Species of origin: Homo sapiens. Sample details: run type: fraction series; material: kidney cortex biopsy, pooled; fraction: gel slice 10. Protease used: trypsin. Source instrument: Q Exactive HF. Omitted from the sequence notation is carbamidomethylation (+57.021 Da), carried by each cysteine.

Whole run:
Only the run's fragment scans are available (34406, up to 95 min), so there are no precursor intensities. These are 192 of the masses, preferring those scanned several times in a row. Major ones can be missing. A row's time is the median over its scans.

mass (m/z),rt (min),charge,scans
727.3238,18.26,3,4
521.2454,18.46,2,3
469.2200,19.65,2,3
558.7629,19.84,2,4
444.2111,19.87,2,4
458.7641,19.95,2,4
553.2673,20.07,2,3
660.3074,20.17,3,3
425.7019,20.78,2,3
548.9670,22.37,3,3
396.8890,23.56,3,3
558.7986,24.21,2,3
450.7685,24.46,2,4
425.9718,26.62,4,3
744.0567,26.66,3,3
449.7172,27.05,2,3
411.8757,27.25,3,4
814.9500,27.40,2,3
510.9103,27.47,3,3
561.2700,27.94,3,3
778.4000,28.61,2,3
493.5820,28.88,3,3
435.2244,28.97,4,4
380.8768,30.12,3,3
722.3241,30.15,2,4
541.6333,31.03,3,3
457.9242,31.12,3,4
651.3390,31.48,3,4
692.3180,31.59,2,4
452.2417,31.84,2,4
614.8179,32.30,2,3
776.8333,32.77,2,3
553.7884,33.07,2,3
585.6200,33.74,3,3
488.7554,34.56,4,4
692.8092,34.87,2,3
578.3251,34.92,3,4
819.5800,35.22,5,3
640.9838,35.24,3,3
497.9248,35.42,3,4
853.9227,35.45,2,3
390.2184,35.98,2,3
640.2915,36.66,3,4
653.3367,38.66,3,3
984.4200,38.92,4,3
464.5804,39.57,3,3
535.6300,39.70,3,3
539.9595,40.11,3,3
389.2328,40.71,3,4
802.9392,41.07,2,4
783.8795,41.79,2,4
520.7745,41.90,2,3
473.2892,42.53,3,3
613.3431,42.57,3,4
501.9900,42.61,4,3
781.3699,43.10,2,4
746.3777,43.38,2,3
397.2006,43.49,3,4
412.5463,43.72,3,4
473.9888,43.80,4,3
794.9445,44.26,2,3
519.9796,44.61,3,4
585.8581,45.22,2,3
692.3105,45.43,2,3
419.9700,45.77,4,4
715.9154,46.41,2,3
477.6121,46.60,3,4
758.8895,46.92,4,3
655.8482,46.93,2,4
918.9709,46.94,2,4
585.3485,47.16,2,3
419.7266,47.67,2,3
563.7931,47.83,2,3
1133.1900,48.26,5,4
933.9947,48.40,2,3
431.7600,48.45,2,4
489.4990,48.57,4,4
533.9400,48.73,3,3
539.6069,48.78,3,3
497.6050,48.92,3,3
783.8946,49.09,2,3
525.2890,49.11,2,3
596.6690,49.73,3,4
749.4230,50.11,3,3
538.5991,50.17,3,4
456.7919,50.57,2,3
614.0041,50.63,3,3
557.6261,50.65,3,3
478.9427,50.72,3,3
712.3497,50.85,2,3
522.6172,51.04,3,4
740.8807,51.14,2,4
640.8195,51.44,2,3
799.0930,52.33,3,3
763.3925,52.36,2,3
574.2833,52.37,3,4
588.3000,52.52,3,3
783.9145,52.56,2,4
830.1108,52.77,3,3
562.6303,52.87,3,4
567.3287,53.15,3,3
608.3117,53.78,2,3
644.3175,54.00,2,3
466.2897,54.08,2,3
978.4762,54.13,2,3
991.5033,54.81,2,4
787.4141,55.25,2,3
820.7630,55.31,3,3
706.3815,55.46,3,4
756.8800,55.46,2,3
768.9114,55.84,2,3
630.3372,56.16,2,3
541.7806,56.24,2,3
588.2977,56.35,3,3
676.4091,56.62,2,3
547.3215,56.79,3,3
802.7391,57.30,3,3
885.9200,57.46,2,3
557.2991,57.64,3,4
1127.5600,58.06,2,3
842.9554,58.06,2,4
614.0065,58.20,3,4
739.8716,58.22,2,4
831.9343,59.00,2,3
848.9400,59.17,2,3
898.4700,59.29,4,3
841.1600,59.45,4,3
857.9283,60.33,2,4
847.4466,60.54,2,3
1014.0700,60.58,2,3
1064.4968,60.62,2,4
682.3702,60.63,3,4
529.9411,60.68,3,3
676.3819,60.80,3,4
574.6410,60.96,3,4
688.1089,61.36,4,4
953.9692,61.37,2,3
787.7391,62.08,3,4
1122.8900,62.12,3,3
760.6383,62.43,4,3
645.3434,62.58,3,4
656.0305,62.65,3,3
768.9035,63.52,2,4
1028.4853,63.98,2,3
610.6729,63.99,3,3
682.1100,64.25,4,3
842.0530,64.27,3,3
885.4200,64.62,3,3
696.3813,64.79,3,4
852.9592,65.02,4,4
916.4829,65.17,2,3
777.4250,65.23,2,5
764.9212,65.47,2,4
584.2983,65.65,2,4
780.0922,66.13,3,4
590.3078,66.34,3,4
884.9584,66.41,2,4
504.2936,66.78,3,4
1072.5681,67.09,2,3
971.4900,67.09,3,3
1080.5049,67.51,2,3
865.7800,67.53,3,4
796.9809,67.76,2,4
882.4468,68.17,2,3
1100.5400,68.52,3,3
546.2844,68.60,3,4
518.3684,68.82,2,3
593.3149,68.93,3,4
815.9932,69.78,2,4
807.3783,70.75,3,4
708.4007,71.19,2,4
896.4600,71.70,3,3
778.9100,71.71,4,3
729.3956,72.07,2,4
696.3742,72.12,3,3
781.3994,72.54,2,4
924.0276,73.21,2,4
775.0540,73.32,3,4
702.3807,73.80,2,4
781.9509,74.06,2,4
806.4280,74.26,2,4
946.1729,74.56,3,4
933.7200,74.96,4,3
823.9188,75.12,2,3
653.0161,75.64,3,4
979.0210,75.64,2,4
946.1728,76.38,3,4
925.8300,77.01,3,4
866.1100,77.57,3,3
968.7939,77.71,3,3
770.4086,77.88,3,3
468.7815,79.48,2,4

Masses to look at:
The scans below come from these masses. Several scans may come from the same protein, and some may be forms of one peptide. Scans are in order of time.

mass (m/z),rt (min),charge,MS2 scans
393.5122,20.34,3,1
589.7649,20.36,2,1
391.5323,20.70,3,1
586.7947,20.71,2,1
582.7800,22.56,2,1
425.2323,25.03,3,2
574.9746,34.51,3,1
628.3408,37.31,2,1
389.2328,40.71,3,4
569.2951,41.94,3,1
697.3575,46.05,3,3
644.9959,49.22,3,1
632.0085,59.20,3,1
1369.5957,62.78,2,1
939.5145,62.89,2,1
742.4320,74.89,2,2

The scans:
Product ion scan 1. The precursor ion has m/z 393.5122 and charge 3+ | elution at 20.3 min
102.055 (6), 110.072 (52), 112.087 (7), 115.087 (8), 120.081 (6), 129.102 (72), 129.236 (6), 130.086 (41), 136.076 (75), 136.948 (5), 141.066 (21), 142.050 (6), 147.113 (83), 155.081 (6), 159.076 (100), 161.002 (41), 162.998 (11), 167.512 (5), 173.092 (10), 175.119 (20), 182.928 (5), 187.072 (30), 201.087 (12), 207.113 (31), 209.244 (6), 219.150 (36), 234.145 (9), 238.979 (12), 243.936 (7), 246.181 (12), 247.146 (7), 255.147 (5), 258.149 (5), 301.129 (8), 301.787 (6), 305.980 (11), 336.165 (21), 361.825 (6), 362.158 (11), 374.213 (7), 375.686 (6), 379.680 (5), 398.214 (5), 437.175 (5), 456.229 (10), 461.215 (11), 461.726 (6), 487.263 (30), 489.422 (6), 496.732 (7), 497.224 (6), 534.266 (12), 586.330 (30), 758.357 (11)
Assignments: y1 +K (147.113), y2 +S (234.145), y4 +HY (534.266), y5(2+) +H (336.165), y6 +S (758.357), y6(2+) (379.680), y7(2+) +Y (461.215), y8(2+) +A (496.732), b2 +DA (187.072), y1-H2O (129.102), y1-NH3 (130.086), a2 (159.076), internal-HY (301.129), internal-SHH (362.158), imm. H (110.072), imm. Y (136.076)
Leading candidate: DAAYSHHYSK, probability 0.99

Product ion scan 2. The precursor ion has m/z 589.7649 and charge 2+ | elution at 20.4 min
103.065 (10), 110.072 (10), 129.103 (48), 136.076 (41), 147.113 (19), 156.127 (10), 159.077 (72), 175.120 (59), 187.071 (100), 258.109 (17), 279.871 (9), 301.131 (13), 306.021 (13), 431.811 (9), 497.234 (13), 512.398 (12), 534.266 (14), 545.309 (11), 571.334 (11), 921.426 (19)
The same neutral mass as scan 1, in a different charge state and at about the same time. The peaks in common include scan 1's b2, y1 and y4.
Assignments: y1 +K (147.113), y4 +HYS (534.266), y7 +YSH (921.426), b2 +DA (187.071), b3 +A (258.109), y1-H2O (129.103), a2 (159.077), internal-HY (301.131), imm. H (110.072), imm. Y (136.076)
Leading candidate: DAAYSHHYSK, probability 0.90

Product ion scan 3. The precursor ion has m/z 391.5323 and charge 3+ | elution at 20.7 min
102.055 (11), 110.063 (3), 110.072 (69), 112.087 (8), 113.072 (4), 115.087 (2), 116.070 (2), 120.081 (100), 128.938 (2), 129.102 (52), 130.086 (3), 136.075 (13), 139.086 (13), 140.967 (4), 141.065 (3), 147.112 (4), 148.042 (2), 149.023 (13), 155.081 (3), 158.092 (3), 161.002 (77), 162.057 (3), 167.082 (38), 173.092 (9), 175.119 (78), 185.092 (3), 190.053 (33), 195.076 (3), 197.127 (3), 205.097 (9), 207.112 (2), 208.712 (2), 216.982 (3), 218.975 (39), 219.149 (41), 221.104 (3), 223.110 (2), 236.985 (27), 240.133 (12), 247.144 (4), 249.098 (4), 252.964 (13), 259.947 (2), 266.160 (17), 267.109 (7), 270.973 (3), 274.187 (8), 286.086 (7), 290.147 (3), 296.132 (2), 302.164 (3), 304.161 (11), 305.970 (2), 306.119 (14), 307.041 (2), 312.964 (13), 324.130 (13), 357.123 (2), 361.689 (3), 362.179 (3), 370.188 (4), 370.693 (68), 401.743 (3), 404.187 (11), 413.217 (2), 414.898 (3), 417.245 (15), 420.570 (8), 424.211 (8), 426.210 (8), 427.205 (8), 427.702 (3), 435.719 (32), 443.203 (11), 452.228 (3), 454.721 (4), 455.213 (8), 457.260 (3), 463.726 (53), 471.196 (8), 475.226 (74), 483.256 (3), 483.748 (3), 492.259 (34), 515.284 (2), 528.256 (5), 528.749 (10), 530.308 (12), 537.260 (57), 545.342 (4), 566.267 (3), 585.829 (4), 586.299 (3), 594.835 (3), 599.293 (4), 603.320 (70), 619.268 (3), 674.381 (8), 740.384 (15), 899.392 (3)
Assignments: y1 +R (175.119), y2 +D (290.147), y3 +N (404.187), y4 +A (475.226), y5 +K (603.320), y5(2+) (302.164), y6 +H (740.384), y6(2+) (370.693), y8(2+) +GE (463.726), y9(2+) +F (537.260), b2 +VF (247.144), y1-NH3 (158.092), y5-NH3 (586.299), y6-H2O(2+) (361.689), y6-NH3(2+) (362.179), y7-H2O(2+) (426.210), y8-H2O(2+) (454.721), y8-NH3(2+) (455.213), y9-H2O(2+) (528.256), y9-NH3(2+) (528.749), a2 (219.149), internal-FG (205.097), internal-EH-H2O (249.098), internal-HK (266.160), internal-EH (267.109), internal-GEH-H2O (306.119), internal-GEH (324.130), internal-GEHK (452.228), internal-FGEH (471.196), imm. E (102.055), imm. H (110.072), imm. R-NH3 (112.087), imm. F (120.081)
Leading candidate: VFGEHKANDR, probability 0.99

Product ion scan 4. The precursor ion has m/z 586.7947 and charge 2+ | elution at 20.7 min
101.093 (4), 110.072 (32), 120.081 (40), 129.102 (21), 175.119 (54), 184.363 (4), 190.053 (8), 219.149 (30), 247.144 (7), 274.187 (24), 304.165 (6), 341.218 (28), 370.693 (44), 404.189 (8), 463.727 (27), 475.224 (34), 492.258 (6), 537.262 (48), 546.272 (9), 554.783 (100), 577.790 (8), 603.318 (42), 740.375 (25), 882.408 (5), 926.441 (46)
Same neutral mass as scan 3, in a different charge state and at about the same time. The peaks in common include that scan's y1, y3, y4, y5, y6, y6(2+), y8(2+) and y9(2+).
Assignments: y1 +R (175.119), y3 +ND (404.189), y4 +A (475.224), y5 +K (603.318), y6 +H (740.375), y6(2+) (370.693), y8 +GE (926.441), y8(2+) (463.727), y9(2+) +F (537.262), b2 +VF (247.144), b3 +G (304.165), a2 (219.149), precursor-H2O(2+) (577.790), imm. H (110.072), imm. F (120.081)
Leading candidate: VFGEHKANDR, probability 0.99

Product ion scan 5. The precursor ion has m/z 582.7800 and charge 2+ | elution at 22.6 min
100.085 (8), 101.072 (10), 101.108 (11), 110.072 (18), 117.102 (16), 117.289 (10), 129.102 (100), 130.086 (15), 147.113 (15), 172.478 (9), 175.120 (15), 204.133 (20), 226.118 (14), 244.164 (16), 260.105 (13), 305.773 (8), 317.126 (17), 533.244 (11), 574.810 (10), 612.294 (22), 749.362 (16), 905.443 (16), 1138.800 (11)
Assignments: y1 +K (147.113), y2 +G (204.133), y6 (612.294), y9 +GVH (905.443), y10(2+) +C (533.244), b2 +VC (260.105), b3 +G (317.126), y1-H2O (129.102), y1-NH3 (130.086), imm. K (101.108), imm. H (110.072)
Leading candidate: VCGVHGTSYGK, probability 0.99

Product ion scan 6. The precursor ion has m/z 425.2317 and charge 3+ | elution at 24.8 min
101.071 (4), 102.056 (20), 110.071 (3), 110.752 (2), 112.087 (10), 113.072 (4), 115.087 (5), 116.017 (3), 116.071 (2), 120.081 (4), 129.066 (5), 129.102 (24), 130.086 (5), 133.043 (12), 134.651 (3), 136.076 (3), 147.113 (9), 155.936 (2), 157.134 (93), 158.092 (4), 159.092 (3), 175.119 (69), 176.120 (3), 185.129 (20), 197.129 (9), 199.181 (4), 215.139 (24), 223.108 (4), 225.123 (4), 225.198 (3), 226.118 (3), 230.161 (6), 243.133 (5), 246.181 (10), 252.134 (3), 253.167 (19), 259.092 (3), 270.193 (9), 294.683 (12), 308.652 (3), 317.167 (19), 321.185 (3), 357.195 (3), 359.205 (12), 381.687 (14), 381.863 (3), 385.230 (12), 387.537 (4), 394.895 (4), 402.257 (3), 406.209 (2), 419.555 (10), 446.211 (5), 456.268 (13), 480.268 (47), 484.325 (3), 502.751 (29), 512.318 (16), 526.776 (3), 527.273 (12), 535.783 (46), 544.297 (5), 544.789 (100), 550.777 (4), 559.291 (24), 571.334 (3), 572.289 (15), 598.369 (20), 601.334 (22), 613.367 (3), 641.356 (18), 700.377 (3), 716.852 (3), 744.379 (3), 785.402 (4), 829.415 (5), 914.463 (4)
Assignments: y1 +R (175.119), y3 +AR (402.257), y5(2+) +CA (317.167), y6(2+) +E (381.687), y7(2+) +E (446.211), y8(2+) +I (502.751), y9(3+) +R (387.537), b2 +LR (270.193), b4 +IE (512.318), b5 +E (641.356), b5(2+) (321.185), y1-NH3 (158.092), y3-NH3 (385.230), y4-NH3 (456.268), y5-NH3(2+) (308.652), y9-NH3(2+) (572.289), b2-NH3 (253.167), a4 (484.325), a5 (613.367), precursor-NH3(3+) (419.555), imm. E (102.056), imm. R-NH3 (112.087), imm. C(cam) (133.043), y1 13C (176.120)
Leading candidate: LRIEECAARR, probability 0.99

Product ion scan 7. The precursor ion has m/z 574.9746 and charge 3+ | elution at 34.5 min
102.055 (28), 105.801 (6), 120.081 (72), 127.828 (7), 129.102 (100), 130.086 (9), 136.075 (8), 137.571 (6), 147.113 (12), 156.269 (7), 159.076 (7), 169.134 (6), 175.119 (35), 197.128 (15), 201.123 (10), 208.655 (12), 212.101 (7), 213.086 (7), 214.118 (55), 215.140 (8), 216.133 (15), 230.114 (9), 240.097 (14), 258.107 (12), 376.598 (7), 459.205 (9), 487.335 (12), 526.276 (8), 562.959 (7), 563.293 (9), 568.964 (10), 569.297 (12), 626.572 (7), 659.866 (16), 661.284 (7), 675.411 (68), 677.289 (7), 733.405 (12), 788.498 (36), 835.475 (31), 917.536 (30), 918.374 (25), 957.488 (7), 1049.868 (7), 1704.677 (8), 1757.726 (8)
Assignments: y1 +R (175.119), y3(2+) +IK (208.655), y4 +A (487.335), y6 +TS (675.411), y7 +I (788.498), y8 +E (917.536), y12(2+) (659.866), y13(2+) +F (733.405), b2 +QE (258.107), b2-H2O (240.097), b8-NH3 (918.374), b8-H2O(2+) (459.205), a2 (230.114), precursor-H2O(3+) (568.964), precursor-NH3(3+) (569.297), internal-SA (159.076), internal-IT-H2O (197.128), internal-IT (215.140), internal-SK (216.133), imm. E (102.055), imm. F (120.081)
Leading candidate: QEFGESKEITSAIKR, probability 0.99

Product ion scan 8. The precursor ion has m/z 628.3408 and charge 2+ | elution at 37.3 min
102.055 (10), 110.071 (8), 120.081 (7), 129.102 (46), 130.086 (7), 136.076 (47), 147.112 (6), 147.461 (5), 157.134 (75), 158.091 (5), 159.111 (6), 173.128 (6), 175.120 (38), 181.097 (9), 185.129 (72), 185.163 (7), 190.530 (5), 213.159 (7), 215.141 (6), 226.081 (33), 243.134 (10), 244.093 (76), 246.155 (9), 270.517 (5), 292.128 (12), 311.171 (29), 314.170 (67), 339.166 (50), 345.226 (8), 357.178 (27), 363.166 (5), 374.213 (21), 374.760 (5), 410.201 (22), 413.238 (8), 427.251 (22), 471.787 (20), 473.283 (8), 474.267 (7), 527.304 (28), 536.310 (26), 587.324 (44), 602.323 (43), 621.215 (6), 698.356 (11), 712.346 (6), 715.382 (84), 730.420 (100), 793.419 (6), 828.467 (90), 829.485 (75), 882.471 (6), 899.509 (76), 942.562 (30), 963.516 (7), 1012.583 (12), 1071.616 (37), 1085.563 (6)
Assignments: y1 +R (175.120), y2 +A (246.155), y3 +Q (374.213), y4 +V (473.283), y5 +N (587.324), y6 +Q (715.382), y7 +L (828.467), y8 +A (899.509), y9 +L (1012.583), b2 +EN (244.093), b3 +L (357.178), b8 (882.471), y1-NH3 (158.091), y6-NH3 (698.356), b2-H2O (226.081), b3-H2O (339.166), b4-H2O (410.201), a1 (102.055)
Leading candidate: ENLALQNVQAR, probability 0.99
Probable co-eluting peptide: ALELVKQEGLR [z=2] - b2 (185.129), b3 (314.170), y3 (345.226), b4 (427.251), y4 (474.267), y5 (602.323), y6 (730.420), y7 (829.485), y9 (1071.616)

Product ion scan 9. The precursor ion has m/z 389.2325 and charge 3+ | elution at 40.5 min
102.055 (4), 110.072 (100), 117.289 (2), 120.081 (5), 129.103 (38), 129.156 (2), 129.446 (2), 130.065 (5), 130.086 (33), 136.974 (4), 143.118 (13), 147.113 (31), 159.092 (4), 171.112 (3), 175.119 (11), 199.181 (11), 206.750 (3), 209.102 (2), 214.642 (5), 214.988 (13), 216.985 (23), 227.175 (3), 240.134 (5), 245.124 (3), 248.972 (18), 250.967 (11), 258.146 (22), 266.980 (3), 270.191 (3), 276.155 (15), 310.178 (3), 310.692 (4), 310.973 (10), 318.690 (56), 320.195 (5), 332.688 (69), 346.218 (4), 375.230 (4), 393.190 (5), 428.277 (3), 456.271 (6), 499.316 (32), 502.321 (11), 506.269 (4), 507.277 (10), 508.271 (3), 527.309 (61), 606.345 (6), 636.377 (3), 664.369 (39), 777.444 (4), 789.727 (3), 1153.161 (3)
Assignments: y1 +K (147.113), y2 +E (276.155), y4 +LI (502.321), y5(2+) +H (320.195), b2 +RL (270.191), b3 +W (456.271), b4 +A (527.309), b5 +H (664.369), b5(2+) (332.688), b6 +L (777.444), y1-H2O (129.103), y1-NH3 (130.086), y2-H2O (258.146), a3 (428.277), a4 (499.316), a5 (636.377), internal-LI-CO (199.181), internal-AH (209.102), internal-LI (227.175), imm. E (102.055), imm. H (110.072), imm. W (159.092)
Leading candidate: RLWAHLIEK, probability 0.99

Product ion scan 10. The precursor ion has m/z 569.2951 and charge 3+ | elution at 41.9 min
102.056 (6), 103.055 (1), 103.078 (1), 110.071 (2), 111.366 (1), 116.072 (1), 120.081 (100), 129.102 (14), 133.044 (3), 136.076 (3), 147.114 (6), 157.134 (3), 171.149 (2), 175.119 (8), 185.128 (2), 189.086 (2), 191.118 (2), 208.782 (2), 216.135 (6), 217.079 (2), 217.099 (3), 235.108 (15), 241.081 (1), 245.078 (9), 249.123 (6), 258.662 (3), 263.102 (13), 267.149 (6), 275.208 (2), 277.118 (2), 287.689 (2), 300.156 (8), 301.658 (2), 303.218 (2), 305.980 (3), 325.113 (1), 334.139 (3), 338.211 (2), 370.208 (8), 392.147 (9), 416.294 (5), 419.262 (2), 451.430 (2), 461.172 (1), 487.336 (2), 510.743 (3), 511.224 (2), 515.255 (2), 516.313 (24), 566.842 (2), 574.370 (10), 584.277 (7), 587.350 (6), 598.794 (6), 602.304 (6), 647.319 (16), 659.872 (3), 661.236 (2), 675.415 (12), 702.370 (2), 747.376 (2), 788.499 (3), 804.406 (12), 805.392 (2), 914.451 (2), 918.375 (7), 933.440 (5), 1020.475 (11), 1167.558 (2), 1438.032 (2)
Compared with scan 7, the neutral mass is about 17.04 Da lighter. Recurring here: scan 7's y1, y4, y6, y7 and y12(2+).
Assignments: y1 +R (175.119), y2 +K (303.218), y3 +I (416.294), y4 +A (487.336), y5 +S (574.370), y5(2+) (287.689), y6 +T (675.415), y6(2+) (338.211), y7 +I (788.499), y10(2+) +SKE (566.842), y12(2+) +GE (659.872), b2 +[Gln->pyro-Glu]-QE (241.081), b6 (661.236), b8 +KE (918.375), internal-EFG (334.139), imm. E (102.056), imm. F (120.081)
Leading candidate: [Gln->pyro-Glu]-QEFGESKEITSAIKR, probability 0.99
Probable co-eluting peptide: FDEFFSEGCAPGSKK [z=3] - y1 (147.114), b2 (263.102), y2 (275.208), b3 (392.147), y4 (419.262), y5 (516.313), y6 (587.350), y8 (804.406), y9 (933.440), y10 (1020.475)

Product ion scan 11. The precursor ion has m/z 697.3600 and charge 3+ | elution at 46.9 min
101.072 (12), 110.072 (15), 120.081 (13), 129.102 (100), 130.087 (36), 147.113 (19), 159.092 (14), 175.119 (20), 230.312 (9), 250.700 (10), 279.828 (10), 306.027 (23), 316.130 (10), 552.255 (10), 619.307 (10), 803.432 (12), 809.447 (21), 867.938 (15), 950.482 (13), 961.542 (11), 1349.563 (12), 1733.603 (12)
Assignments: nothing assigned
Leading candidate: none found

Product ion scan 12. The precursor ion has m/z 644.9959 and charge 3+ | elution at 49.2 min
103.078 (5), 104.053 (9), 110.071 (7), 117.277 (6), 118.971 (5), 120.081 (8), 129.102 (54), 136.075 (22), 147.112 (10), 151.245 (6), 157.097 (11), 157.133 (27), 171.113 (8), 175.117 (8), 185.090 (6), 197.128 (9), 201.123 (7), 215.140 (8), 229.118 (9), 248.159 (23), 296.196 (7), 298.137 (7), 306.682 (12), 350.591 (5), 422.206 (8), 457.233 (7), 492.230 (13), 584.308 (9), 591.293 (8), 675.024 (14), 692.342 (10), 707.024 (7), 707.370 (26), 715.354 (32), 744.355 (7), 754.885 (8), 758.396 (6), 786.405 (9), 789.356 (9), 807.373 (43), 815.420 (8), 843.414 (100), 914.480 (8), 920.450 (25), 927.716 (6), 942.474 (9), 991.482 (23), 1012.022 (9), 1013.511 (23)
Assignments: y1 +K (147.112), y2 +T (248.159), y4 +ED (492.230), y5 +V (591.293), y6 +T (692.342), y7 +D (807.373), y8 +I (920.450), y9 +A (991.482), b6 (584.308), b7 +M (715.354), b8 +A (786.405), b9 +G (843.414), b9(2+) (422.206), b10 +V (942.474), b11 +A (1013.511), y1-H2O (129.102), y7-H2O (789.356), y15-H2O(2+) (744.355), b2-NH3(2+) (120.081), a8 (758.396), a10 (914.480), internal-VG (157.097), internal-VA (171.113), internal-TV (201.123), internal-ID (229.118), imm. M (104.053)
Leading candidate: VRGDVGMAGVAIDTVEDTK, probability 0.99

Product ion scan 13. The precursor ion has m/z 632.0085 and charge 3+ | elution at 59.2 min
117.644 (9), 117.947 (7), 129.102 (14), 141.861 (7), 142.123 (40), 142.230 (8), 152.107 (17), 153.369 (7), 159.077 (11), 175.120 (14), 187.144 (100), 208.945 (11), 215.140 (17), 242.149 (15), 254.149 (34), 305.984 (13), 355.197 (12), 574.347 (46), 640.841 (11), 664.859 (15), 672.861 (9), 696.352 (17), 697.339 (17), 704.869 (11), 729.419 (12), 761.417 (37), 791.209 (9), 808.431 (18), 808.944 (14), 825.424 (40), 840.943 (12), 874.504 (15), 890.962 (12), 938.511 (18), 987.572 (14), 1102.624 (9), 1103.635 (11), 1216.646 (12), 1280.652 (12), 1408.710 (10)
Assignments: y1 +R (175.120), y5 (697.339), y6 +K (825.424), y7 +L (938.511), y10 +NDI (1280.652), y10(2+) (640.841), y11 +Q (1408.710), y11(2+) (704.869), y12(2+) +I (761.417), y15(2+) +TGT (890.962), b2 +LT (215.140), y9-CH4SO (1102.624), y11-NH3(2+) (696.352), b3-H2O (254.149), b4-H2O (355.197), a2 (187.144), internal-TG (159.077), internal-IQ (242.149), y9-CH4SO 13C (1103.635)
Leading candidate: LTGTIQNDILKEFM[Oxidation]VR, probability 0.99

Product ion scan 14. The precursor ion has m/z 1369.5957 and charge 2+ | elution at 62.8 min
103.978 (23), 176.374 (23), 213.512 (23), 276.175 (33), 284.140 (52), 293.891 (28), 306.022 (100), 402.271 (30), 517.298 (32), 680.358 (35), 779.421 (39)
Assignments: y4 (402.271), y5 +D (517.298), y6 +Y (680.358), y7 +V (779.421)
Leading candidate: VADPWGGSYM[Oxidation]M[Oxidation]ECLTNDVYDAALK, probability 0.60

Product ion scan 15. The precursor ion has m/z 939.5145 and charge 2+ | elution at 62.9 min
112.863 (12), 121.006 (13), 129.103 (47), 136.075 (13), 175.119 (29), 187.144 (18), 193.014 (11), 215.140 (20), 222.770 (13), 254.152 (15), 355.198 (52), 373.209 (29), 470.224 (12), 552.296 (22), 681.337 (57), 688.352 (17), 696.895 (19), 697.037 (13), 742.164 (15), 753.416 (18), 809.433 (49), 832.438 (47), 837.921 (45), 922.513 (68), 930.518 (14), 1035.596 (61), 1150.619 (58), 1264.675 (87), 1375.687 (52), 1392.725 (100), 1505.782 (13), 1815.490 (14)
Relative to scan 13, this peptide measures about 15.99 Da lighter. Shared peaks include scan 13's b2 and y1. Shifted by that mass: that scan's y5 to 681.337, y6 to 809.433, y7 to 922.513, y10 to 1264.675, y11 to 1392.725.
Assignments: y1 +R (175.119), y4 +FMV (552.296), y5 +E (681.337), y6 +K (809.433), y7 +L (922.513), y8 +I (1035.596), y9 +D (1150.619), y10 +N (1264.675), y11 +Q (1392.725), y12(2+) +I (753.416), y14(2+) +GT (832.438), b2 +LT (215.140), b4 +GT (373.209), y11-NH3 (1375.687), y11-NH3(2+) (688.352), b3-H2O (254.152), b4-H2O (355.198), a2 (187.144), precursor-H2O(2+) (930.518)
Leading candidate: LTGTIQNDILKEFMVR, probability 0.99

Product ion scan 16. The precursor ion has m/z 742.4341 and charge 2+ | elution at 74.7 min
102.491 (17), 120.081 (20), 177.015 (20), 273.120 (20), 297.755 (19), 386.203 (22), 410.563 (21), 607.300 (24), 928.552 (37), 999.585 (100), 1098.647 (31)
Assignments: y9 (928.552), y10 +A (999.585), y11 +V (1098.647), b3 +SAN (273.120), b4 +L (386.203)
Leading candidate: SANLVAATLGAILNR, probability 0.90

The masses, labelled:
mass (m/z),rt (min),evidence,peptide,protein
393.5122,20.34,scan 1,DAAYSHHYSK,PARP12
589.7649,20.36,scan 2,DAAYSHHYSK,PARP12
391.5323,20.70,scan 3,VFGEHKANDR,MMUT
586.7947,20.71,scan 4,VFGEHKANDR,MMUT
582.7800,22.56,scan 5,VCGVHGTSYGK,PARP12
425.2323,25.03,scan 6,LRIEECAARR,MMUT
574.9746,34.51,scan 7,QEFGESKEITSAIKR,MMUT
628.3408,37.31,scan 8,ENLALQNVQAR,NADSYN1
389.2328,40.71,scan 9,RLWAHLIEK,MMUT
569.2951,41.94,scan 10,[Gln->pyro-Glu]-QEFGESKEITSAIKR,MMUT
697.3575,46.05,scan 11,no label,-
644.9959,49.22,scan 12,VRGDVGMAGVAIDTVEDTK,MMUT
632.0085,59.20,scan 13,LTGTIQNDILKEFM[Oxidation]VR,MMUT
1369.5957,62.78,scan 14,VADPWGGSYM[Oxidation]M[Oxidation]ECLTNDVYDAALK (uncertain),"MMUT, if the peptide is right"
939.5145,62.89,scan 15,LTGTIQNDILKEFMVR,MMUT
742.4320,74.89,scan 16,SANLVAATLGAILNR,HK1

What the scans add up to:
- Scans 1, 2 and 5: 2 peptides of Protein mono-ADP-ribosyltransferase PARP12 (PARP12, Q9H0J9). These scans cover residues 583-593 and 600-609 of its 701 residues.
- Scans 3, 4, 6, 7, 9, 10, 12, 13 and 15: 6 peptides of Methylmalonyl-CoA mutase, mitochondrial (MMUT, P22033). These scans cover residues 153-171, 213-228, 327-335, 466-475, 572-581 and 589-603 of its 750 residues. Scan 14 may belong here too.